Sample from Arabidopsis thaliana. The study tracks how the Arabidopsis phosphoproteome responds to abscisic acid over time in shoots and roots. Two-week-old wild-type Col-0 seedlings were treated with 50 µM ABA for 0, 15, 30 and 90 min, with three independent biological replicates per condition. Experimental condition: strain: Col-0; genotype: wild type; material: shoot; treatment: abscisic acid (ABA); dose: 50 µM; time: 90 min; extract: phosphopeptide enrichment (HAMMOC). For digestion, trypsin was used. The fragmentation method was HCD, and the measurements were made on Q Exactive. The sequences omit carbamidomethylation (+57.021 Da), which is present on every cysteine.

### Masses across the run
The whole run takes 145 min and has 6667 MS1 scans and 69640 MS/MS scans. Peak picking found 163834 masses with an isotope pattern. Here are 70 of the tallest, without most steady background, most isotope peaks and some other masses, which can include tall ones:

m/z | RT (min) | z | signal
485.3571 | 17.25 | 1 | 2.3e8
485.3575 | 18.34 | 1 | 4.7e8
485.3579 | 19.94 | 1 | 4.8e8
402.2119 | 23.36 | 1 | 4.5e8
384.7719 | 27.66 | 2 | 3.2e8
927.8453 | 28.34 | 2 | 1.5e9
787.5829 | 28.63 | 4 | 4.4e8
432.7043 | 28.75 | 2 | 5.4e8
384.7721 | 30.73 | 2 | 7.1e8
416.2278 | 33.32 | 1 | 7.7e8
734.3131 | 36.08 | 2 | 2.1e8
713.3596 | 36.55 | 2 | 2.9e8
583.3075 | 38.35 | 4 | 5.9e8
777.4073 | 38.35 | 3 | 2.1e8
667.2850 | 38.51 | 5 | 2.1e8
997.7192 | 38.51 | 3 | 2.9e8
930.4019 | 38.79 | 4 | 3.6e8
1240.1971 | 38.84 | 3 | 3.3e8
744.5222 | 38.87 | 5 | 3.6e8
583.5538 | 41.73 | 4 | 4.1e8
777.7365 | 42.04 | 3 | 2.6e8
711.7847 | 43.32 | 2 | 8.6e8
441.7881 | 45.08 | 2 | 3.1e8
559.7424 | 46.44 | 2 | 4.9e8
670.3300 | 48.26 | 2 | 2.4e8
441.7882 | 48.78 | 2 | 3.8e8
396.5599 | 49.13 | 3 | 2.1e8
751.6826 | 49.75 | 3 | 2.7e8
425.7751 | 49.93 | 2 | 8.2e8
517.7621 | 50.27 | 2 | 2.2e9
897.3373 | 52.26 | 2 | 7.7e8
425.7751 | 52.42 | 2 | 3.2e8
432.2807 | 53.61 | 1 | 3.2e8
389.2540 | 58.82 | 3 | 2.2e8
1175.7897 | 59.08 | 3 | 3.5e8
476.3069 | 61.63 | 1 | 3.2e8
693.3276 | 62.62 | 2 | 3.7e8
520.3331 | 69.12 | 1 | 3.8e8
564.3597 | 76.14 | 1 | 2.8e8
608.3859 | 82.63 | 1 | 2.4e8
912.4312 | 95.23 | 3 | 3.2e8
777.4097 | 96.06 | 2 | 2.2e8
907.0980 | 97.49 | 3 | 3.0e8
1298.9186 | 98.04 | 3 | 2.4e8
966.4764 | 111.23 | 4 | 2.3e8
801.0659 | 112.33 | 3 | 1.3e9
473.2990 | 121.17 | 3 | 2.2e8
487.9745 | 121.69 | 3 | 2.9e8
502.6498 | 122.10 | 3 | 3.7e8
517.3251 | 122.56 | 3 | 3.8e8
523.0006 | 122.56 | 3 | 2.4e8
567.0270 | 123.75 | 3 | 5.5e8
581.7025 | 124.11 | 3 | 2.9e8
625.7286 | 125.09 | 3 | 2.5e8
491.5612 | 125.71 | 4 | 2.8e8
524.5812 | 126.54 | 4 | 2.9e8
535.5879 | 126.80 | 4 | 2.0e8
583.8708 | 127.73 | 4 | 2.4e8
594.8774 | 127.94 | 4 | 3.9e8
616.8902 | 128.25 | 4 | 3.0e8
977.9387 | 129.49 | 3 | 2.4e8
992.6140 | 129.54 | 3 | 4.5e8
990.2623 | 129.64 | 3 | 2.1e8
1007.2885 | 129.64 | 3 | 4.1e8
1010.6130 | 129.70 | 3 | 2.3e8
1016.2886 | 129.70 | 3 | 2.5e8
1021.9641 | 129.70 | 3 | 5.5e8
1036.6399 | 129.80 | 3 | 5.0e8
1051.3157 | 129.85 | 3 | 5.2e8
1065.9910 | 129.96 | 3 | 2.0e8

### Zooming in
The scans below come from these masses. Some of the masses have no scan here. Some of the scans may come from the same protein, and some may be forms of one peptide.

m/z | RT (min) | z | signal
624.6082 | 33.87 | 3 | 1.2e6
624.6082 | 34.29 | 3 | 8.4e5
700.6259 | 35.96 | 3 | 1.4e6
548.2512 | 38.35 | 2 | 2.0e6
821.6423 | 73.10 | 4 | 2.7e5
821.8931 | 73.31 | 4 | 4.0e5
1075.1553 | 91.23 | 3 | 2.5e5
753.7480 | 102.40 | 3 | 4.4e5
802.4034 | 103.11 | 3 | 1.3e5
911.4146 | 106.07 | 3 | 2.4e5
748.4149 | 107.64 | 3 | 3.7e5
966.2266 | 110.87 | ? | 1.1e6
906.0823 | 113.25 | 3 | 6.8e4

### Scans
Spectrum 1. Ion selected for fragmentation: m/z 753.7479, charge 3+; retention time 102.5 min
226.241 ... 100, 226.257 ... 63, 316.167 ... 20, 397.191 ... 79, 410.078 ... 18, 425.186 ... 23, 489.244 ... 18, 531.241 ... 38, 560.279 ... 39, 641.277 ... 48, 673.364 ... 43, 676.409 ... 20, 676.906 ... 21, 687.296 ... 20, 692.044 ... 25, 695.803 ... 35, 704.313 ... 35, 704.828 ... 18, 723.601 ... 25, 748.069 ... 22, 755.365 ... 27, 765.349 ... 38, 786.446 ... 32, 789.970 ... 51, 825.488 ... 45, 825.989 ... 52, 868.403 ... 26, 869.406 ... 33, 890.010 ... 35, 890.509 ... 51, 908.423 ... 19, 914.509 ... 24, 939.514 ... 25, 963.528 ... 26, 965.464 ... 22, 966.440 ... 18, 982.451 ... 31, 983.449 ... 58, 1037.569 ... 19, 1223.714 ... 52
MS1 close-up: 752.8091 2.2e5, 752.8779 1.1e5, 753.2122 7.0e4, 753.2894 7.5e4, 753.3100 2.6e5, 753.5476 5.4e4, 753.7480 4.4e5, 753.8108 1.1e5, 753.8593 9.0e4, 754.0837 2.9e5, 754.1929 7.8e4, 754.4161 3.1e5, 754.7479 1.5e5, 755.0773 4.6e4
Rank 1: VSFM(+15.99)EAGAVKPLVQLLANNNK (very high)
Interpreted peaks:
ion	m/z
b3-H2O	316.167
y4	489.244
y5	560.279
y6	673.364
y12^2	676.409
y12^2 M+1	676.906
parent-NH3^3	748.069
y7	786.446
y15^2	789.970
y16^2	825.488
y16^2 M+1	825.989
y17^2	890.010
y17^2 M+1	890.509
b9	908.423
y8	914.509
y18^2	963.528
y11	1223.714

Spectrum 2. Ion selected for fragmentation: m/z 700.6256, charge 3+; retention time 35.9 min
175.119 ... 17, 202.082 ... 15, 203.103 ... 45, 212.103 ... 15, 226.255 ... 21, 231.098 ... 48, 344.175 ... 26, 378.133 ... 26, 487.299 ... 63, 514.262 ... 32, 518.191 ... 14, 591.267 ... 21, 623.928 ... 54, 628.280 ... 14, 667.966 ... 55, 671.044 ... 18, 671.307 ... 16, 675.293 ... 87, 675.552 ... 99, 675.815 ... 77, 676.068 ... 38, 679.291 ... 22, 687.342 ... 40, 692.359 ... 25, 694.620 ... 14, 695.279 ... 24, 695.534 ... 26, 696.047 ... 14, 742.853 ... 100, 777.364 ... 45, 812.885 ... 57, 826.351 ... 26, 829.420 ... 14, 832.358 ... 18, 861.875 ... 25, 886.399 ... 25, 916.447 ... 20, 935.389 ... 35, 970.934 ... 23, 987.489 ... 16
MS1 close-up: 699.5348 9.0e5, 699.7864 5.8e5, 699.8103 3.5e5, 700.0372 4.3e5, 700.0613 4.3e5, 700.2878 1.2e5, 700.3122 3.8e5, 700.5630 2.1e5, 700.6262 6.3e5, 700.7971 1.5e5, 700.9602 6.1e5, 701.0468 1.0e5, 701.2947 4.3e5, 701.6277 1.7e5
Rank 1: TEM(+15.99)AS(+79.97)PGDEVASHGSNLSSK (high)
Interpreted peaks:
ion	m/z
internal-SN	202.082
a2	203.103
b2	231.098
b3	378.133
b5-H3PO4	518.191
y18^3	623.928
parent-H3PO4^3	667.966
parent-CH4SO^3	679.291
y7	692.359
parent-H2O^3	694.620
y15^2	742.853
y16-H3PO4^2	777.364
y17-H3PO4^2	812.885
y16^2	826.351
y8	829.420
y17^2	861.875
y18-H3PO4^2	886.399
y9	916.447
y18^2	935.389
y10	987.489

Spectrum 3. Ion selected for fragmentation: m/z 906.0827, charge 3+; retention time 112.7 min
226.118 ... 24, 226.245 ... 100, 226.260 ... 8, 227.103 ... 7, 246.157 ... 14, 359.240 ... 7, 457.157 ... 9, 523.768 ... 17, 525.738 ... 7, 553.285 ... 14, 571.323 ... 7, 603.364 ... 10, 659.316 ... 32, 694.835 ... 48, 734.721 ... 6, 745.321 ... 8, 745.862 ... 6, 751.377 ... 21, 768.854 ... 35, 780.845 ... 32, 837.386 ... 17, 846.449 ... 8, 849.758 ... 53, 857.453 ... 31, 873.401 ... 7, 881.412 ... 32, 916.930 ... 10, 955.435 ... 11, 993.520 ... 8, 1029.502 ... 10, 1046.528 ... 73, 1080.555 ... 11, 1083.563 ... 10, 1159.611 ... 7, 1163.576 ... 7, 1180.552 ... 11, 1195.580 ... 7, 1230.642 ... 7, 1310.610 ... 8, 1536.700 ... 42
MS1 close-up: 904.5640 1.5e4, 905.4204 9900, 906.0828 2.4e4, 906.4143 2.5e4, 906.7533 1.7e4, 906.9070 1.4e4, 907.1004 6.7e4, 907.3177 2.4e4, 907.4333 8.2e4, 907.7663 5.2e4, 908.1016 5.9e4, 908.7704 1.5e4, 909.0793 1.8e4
Rank 1: LIS(+79.97)GAFSQAPQPEDDSFNEMLIAR (moderate); alternatively LISGAFS(+79.97)QAPQPEDDSFNEMLIAR (very low)
Interpreted peaks, assuming the first:
ion	m/z
y2	246.157
y3	359.240
internal-PEDD	457.157
b6-H3PO4	571.323
y5	603.364
y13^2	768.854
y7	846.449
b9-H3PO4	857.453
y15^2	881.412
y16^2	916.930
b9	955.435
y8	993.520
y9	1080.555
b11	1180.552
y10	1195.580
y11	1310.610
y13	1536.700

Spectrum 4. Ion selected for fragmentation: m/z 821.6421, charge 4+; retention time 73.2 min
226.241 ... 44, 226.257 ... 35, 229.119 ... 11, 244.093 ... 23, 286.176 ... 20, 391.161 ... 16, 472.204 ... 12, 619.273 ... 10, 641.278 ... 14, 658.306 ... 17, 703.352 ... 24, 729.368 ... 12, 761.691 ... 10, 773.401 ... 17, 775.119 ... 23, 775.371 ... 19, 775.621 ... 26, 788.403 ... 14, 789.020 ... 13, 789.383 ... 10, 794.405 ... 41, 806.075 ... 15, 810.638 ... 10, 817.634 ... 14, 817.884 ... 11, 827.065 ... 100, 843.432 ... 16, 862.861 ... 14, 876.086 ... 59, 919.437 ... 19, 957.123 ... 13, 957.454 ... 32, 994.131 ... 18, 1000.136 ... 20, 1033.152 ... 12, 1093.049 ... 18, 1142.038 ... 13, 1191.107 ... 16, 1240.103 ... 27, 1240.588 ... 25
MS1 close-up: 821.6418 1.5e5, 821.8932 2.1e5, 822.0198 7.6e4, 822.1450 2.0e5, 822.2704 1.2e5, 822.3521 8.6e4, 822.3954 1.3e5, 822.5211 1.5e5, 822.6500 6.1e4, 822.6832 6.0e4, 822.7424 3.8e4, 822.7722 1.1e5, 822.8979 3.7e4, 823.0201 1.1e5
Rank 1: SVVENEFPVSNEM(+15.99)ES(+79.97)SSHFVRPSKPLVR (very low); alternatively SVVENEFPVS(+79.97)NEM(+15.99)ESSSHFVRPSKPLVR (very low); alternatively SVVENEFPVSNEM(+15.99)ESS(+79.97)SHFVRPSKPLVR (very low); alternatively SVVENEFPVSNEM(+15.99)ESSS(+79.97)HFVRPSKPLVR (very low)
Interpreted peaks, assuming the first:
ion	m/z
b3	286.176
internal-NEF	391.161
internal-VENE	472.204
b6-NH3	641.278
b6	658.306
y19^3	761.691
y26^4	775.119
y26^4 M+1	775.371
y26^4 M+2	775.621
y21^3	827.065
y22^3	876.086
y24^3	957.123
y24^3 M+1	957.454
y25^3	1000.136
y26^3	1033.152
y19-H3PO4^2	1093.049
y19^2	1142.038
y21-H3PO4^2	1191.107
y21^2	1240.103

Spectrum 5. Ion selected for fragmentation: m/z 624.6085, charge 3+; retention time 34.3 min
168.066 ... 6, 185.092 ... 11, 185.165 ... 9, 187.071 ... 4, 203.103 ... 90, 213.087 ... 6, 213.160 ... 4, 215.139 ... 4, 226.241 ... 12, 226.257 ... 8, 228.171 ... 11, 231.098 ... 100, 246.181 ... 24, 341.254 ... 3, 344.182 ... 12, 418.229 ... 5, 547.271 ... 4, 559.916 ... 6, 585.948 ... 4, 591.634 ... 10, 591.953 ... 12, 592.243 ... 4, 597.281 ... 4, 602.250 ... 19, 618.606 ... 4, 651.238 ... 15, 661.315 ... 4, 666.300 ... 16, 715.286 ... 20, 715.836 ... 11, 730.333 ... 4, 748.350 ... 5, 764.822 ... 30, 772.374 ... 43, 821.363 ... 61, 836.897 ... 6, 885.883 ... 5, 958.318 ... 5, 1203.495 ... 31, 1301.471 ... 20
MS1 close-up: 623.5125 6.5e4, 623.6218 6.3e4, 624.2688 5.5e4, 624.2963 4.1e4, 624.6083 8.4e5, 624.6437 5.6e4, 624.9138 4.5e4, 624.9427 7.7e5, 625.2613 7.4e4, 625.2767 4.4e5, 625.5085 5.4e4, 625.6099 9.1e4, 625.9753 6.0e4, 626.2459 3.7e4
Rank 1: TEIVKPES(+79.97)CSNEGDVK (high); alternatively TEIVKPESCS(+79.97)NEGDVK (very low)
Interpreted peaks, assuming the first:
ion	m/z
internal-IV-CO	185.165
internal-EG	187.071
a2	203.103
b2-H2O	213.087
internal-IV	213.160
y2-H2O	228.171
b2	231.098
y2	246.181
internal-IVK	341.254
b3	344.182
y4	418.229
y5	547.271
parent-H3PO4^3	591.953
y11-H3PO4^2	602.250
parent-H2O^3	618.606
y11^2	651.238
y6	661.315
y12-H3PO4^2	666.300
y12^2	715.286
y13-H3PO4^2	715.836
y7-H2O	730.333
y7	748.350
y13^2	764.822
y14-H3PO4^2	772.374
y14^2	821.363
y15-H3PO4^2	836.897
y15^2	885.883
y11-H3PO4	1203.495
y11	1301.471

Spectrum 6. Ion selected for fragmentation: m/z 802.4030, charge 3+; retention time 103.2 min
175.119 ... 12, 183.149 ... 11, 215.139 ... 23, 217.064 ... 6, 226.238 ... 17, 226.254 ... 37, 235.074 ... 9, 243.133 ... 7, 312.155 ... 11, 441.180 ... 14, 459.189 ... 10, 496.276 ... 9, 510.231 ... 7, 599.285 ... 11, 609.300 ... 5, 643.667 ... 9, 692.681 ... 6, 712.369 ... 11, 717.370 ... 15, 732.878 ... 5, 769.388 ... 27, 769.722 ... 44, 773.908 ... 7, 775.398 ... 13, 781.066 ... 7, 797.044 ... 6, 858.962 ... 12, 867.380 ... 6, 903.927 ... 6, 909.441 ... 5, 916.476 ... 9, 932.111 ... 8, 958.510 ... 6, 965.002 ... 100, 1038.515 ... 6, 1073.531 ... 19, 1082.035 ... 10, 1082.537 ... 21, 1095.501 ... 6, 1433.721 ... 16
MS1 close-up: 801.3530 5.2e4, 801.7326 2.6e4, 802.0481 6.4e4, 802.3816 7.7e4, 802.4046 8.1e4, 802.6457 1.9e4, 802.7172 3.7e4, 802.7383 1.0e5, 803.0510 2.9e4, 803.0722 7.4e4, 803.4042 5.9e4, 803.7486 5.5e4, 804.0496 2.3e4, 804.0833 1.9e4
Rank 1: EISM(+15.99)PN(+0.98)GLLPLKDIEEVGYDR (very high)
Interpreted peaks:
ion	m/z
y1	175.119
a2	215.139
internal-SM(+15.99)-H2O	217.064
internal-SM(+15.99)	235.074
b2	243.133
b3-H2O	312.155
b4-H2O	459.189
internal-PN(+0.98)GLL	496.276
y4	510.231
y5	609.300
y18^3	692.681
y12^2	717.370
y13^2	773.908
parent-CH4SO^3	781.066
y15^2	858.962
y7	867.380
y16^2	916.476
y17^2	965.002
y18^2	1038.515
y19-NH3^2	1073.531
y19^2	1082.035
y19^2 M+1	1082.537
y9	1095.501
y12	1433.721

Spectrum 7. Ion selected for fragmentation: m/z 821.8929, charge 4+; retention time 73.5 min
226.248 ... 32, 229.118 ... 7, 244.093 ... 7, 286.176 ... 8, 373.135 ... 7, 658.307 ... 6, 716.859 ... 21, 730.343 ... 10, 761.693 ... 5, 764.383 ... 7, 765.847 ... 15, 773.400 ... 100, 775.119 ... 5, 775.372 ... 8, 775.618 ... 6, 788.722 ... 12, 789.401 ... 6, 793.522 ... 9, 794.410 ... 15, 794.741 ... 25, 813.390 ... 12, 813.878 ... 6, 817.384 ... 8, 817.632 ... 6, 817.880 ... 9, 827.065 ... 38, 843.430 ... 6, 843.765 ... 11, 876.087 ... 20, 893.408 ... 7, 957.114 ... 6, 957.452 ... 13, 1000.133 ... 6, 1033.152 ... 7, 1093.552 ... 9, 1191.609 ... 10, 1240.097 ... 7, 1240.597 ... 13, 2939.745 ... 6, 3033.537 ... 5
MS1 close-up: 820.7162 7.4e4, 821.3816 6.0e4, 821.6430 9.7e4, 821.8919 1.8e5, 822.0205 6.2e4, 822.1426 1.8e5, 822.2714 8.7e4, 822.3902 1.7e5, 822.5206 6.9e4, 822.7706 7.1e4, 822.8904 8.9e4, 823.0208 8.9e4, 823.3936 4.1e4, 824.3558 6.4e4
Rank 1: no confident match

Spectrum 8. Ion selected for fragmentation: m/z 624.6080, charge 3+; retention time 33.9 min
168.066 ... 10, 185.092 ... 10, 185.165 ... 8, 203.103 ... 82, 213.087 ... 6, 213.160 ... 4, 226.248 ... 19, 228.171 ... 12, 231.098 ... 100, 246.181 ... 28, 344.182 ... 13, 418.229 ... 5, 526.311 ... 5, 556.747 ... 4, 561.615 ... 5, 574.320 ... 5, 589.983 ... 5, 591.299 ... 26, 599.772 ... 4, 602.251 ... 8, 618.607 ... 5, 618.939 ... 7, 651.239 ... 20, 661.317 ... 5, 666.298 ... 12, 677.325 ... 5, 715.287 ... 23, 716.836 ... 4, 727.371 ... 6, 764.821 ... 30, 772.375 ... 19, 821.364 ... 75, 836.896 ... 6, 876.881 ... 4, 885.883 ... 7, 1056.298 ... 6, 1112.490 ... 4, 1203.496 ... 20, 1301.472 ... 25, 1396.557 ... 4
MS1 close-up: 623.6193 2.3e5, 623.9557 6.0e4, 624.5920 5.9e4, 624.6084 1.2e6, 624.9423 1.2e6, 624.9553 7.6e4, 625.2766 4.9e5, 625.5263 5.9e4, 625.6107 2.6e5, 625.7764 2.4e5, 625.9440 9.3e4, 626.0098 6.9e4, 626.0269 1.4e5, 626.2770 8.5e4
Same precursor as scan 5 and at about the same time. The peaks in common include scan 5's y4, y6, y11, y11^2, y12^2, y13^2, y14^2 and y15^2.
Rank 1: TEIVKPES(+79.97)CSNEGDVK (low); alternatively TEIVKPESCS(+79.97)NEGDVK (low)
Interpreted peaks, assuming the first:
ion	m/z
internal-IV-CO	185.165
a2	203.103
b2-H2O	213.087
internal-IV	213.160
y2-H2O	228.171
b2	231.098
y2	246.181
b3	344.182
y4	418.229
y11-H3PO4^2	602.251
parent-H2O^3	618.607
parent-NH3^3	618.939
y11^2	651.239
y6	661.317
y12-H3PO4^2	666.298
y12^2	715.287
y13^2	764.821
y14-H3PO4^2	772.375
y14^2	821.364
y15-H3PO4^2	836.896
y15-H2O^2	876.881
y15^2	885.883
y11-H3PO4	1203.496
y11	1301.472

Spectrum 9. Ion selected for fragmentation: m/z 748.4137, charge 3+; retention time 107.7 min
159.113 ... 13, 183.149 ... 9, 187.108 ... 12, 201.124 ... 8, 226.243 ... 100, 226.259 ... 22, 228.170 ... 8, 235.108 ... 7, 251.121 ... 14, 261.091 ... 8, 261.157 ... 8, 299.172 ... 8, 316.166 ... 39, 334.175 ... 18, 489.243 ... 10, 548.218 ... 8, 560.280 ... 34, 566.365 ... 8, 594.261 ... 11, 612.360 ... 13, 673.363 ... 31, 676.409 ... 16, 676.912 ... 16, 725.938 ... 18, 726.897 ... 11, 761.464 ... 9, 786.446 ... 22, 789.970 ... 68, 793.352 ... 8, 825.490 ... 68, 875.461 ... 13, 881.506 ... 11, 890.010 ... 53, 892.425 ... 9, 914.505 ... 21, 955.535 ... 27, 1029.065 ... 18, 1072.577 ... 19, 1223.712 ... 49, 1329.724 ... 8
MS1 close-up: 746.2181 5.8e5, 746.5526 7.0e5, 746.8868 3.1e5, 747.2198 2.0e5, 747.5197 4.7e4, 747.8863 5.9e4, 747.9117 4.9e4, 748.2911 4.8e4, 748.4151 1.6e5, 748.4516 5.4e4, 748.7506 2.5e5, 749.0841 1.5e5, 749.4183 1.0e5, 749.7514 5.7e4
Against scan 1, the neutral mass is about 16.00 Da lighter. The peaks in common include scan 1's y6, y7, y8, y11, y12^2, y15^2, y16^2 and y17^2. Shifted by that mass, divided by the ion's charge: that scan's b9 to 892.425, y18^2 to 955.535.
Rank 1: VSFMEAGAVKPLVQLLANNNK (very high)
Interpreted peaks:
ion	m/z
a2	159.113
b2	187.108
internal-VK	228.170
internal-SF	235.108
internal-ME	261.091
y2	261.157
internal-LAN	299.172
b3-H2O	316.166
b3	334.175
y4	489.243
y5	560.280
b5	594.261
y11^2	612.360
y6	673.363
y12^2	676.409
y12^2 M+1	676.912
y13^2	725.938
y14^2	761.464
y7	786.446
y15^2	789.970
b8	793.352
y16^2	825.490
y17^2	890.010
b9	892.425
y8	914.505
y18^2	955.535
y19^2	1029.065
y20^2	1072.577
y11	1223.712
b13	1329.724

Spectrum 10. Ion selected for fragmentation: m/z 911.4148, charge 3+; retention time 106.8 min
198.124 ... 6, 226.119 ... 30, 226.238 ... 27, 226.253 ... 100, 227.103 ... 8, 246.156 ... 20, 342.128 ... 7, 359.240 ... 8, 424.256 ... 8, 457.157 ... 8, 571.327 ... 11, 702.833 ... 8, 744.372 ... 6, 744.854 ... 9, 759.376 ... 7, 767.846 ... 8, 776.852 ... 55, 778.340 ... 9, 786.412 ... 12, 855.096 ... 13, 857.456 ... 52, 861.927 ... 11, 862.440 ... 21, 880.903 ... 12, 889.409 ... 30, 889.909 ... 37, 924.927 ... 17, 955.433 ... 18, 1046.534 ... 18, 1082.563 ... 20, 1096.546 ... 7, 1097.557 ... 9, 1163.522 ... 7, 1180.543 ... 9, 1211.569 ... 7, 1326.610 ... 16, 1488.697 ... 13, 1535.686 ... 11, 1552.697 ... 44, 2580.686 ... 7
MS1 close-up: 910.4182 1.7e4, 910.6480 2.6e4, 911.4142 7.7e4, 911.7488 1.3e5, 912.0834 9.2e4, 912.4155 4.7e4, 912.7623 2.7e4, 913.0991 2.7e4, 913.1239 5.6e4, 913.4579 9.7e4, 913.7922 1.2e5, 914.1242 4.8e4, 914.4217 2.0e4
Rank 1: LIS(+79.97)GAFSQAPQPEDDSFNEM(+15.99)LIAR (moderate); alternatively LISGAFS(+79.97)QAPQPEDDSFNEM(+15.99)LIAR (very low)
Interpreted peaks, assuming the first:
ion	m/z
internal-PQ-CO	198.124
internal-PQ	226.119
internal-PE	227.103
y2	246.156
internal-PED	342.128
y3	359.240
b5-H3PO4	424.256
internal-PEDD	457.157
b6-H3PO4	571.327
y13-CH4SO^2	744.854
y13-H2O^2	767.846
y13^2	776.852
b8-H3PO4	786.412
b9-H3PO4	857.456
y7	862.440
y15-NH3^2	880.903
y15^2	889.409
y15^2 M+1	889.909
y16^2	924.927
b9	955.433
b11-H3PO4	1082.563
y9	1096.546
y9 M+1	1097.557
b11-NH3	1163.522
b11	1180.543
y10	1211.569
y11	1326.610
y13-CH4SO	1488.697
y13	1552.697

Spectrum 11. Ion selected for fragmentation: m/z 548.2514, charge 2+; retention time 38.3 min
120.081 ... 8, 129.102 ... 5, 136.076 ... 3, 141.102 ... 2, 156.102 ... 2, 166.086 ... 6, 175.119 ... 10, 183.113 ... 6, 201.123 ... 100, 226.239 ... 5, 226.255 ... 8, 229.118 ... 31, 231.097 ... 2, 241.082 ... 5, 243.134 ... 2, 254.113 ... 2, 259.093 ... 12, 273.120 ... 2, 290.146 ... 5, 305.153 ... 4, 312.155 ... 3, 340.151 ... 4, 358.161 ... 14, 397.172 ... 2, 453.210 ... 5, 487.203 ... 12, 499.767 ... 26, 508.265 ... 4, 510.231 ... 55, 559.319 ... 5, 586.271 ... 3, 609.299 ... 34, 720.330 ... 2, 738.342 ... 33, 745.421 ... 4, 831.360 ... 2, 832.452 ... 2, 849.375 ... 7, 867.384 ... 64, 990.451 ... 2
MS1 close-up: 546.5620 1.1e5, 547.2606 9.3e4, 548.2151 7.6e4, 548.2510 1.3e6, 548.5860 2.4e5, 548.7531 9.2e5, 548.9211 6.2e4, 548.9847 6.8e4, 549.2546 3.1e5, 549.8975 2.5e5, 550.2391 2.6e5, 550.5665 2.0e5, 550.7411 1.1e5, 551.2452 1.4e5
Against scan 6, the neutral mass is about 1309.70 Da lighter. Recurring here: that scan's y1, y4, y5 and y7.
Rank 1: DIEEVGYDR (very high)
Interpreted peaks:
ion	m/z
Imm-Y	136.076
y1	175.119
a2	201.123
b2	229.118
internal-EE-CO	231.097
internal-EE-H2O	241.082
internal-IE	243.134
internal-EE	259.093
y2-NH3	273.120
y2	290.146
y5^2	305.153
b3-H2O	340.151
b3	358.161
y3	453.210
b4	487.203
y4	510.231
b5	586.271
y5	609.299
y6-H2O	720.330
y6	738.342
y7-H2O	849.375
y7	867.384

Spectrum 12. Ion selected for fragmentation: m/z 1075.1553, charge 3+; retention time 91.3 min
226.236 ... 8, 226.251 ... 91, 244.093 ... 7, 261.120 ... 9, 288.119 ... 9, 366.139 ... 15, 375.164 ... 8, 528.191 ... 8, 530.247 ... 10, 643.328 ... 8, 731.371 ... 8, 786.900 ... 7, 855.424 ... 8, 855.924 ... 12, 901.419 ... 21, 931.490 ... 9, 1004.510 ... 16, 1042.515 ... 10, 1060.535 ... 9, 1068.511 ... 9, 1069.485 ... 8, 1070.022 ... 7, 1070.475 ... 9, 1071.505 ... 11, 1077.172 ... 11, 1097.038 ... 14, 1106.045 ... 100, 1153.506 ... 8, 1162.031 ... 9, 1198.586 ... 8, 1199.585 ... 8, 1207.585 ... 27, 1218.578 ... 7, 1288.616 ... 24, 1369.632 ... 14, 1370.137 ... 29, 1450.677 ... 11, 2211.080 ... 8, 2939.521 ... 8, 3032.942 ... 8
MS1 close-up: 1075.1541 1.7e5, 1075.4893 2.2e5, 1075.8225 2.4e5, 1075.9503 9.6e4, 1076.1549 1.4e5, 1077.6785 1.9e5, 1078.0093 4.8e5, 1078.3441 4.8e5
Rank 1: EISEALEEPTVECDTTTEEESIDKLNNQ (high)
Interpreted peaks:
ion	m/z
y2-NH3	244.093
y2	261.120
internal-SEA	288.119
y3	375.164
b5	530.247
b6	643.328
y6	731.371
b8	901.419
y8	931.490
y9-H2O	1042.515
y9	1060.535
parent-NH3^3	1069.485
y20-NH3^2	1153.506
y20^2	1162.031
b11	1198.586
b11 M+1	1199.585

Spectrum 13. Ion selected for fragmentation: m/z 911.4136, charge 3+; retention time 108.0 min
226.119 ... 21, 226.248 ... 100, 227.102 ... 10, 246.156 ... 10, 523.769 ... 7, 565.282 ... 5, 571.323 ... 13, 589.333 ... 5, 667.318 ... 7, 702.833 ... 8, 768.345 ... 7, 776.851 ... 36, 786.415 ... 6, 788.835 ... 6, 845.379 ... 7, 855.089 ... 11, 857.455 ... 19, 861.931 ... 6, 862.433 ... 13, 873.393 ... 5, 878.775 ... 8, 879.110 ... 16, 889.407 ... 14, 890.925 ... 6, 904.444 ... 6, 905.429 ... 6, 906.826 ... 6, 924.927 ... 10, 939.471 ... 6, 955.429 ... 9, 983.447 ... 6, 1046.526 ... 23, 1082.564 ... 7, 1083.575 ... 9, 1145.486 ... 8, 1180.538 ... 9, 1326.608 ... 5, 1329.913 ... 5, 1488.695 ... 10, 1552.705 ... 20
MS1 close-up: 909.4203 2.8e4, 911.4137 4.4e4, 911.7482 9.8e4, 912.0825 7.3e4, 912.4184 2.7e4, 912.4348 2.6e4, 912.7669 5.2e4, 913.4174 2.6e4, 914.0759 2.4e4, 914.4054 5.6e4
Rank 1: LISGAFS(+79.97)QAPQPEDDSFNEM(+15.99)LIAR (low); alternatively LIS(+79.97)GAFSQAPQPEDDSFNEM(+15.99)LIAR (low)
Interpreted peaks, assuming the first:
ion	m/z
y2	246.156
b6-H2O	571.323
b6	589.333
y13-NH3^2	768.345
y13^2	776.851
b8-H3PO4	786.415
b9-H3PO4	857.455
y15^2	889.407
y16^2	924.927
b9	955.429
b11-H3PO4	1082.564
b11-H3PO4 M+1	1083.575
b11	1180.538
y11	1326.608
y13-CH4SO	1488.695
y13	1552.705

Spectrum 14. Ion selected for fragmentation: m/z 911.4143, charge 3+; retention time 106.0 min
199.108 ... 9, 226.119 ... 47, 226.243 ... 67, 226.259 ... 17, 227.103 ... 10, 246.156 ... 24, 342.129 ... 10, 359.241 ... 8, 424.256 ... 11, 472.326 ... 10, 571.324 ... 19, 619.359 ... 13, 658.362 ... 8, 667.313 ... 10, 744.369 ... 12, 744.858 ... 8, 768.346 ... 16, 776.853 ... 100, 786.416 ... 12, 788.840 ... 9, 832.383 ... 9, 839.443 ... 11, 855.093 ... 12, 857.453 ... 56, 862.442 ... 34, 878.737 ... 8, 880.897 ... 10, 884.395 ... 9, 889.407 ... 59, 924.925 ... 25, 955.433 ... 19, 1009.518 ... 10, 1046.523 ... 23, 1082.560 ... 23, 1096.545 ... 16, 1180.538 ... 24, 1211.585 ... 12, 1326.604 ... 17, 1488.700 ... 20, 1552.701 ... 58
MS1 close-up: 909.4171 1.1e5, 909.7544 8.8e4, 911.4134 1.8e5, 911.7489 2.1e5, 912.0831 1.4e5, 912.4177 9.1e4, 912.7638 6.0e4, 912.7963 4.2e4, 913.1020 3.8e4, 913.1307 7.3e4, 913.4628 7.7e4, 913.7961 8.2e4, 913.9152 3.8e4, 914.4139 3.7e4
Rank 1: LIS(+79.97)GAFSQAPQPEDDSFNEM(+15.99)LIAR (high)
Interpreted peaks:
ion	m/z
internal-PE-CO	199.108
internal-PQ	226.119
internal-PE	227.103
y2	246.156
internal-PED	342.129
y3	359.241
b5-H3PO4	424.256
y4	472.326
b6-H3PO4	571.324
y5	619.359
b7-H3PO4	658.362
y13-CH4SO^2	744.858
y13-NH3^2	768.346
y13^2	776.853
b8-H3PO4	786.416
b9-H3PO4	857.453
y7	862.442
y15-NH3^2	880.897
b8	884.395
y15^2	889.407
y16^2	924.925
b9	955.433
y8	1009.518
b11-H3PO4	1082.560
y9	1096.545
b11	1180.538
y10	1211.585
y11	1326.604
y13-CH4SO	1488.700
y13	1552.701

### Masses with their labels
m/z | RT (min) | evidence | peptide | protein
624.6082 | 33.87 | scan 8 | TEIVKPES(+79.97)CSNEGDVK (site uncertain) | Uncharacterized protein (A0A178UYG5)
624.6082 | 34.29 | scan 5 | TEIVKPES(+79.97)CSNEGDVK (site uncertain) | Uncharacterized protein (A0A178UYG5)
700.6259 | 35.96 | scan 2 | TEM(+15.99)AS(+79.97)PGDEVASHGSNLSSK | PI4KA1
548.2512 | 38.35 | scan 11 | DIEEVGYDR | hypothetical protein (A0A5S9TFP6)
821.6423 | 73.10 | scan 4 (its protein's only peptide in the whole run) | SVVENEFPVSNEM(+15.99)ES(+79.97)SSHFVRPSKPLVR (only a guess) | KINUB, if the peptide is right (rests on one peptide)
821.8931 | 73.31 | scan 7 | unknown | -
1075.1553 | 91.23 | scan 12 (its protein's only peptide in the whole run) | EISEALEEPTVECDTTTEEESIDKLNNQ | RER6 (rests on one peptide)
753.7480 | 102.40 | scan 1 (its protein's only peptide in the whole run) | VSFM(+15.99)EAGAVKPLVQLLANNNK | phosphoglucomutase (alpha-D-glucose-1,6-bisphosphate-dependent) (A0A7G2DSK9) (rests on one peptide)
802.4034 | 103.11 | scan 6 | EISM(+15.99)PN(+0.98)GLLPLKDIEEVGYDR | hypothetical protein (A0A5S9TFP6)
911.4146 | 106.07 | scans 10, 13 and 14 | LIS(+79.97)GAFSQAPQPEDDSFNEM(+15.99)LIAR | PI4KA1
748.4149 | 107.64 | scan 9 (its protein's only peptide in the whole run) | VSFMEAGAVKPLVQLLANNNK | phosphoglucomutase (alpha-D-glucose-1,6-bisphosphate-dependent) (A0A7G2DSK9) (rests on one peptide)
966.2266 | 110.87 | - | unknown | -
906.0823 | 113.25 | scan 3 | LIS(+79.97)GAFSQAPQPEDDSFNEMLIAR (site uncertain) | PI4KA1

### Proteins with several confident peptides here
- Scans 2, 3, 10, 13 and 14: 2 peptides of Phosphatidylinositol 4-kinase alpha 1 (PI4KA1, Q9SXA1). These scans cover residues 220-239 and 1109-1132 of its 2028 residues.
- Scans 6 and 11: 2 peptides of hypothetical protein (AT9943_LOCUS759, A0A5S9TFP6). These scans cover residues 31-51 of its 180 residues.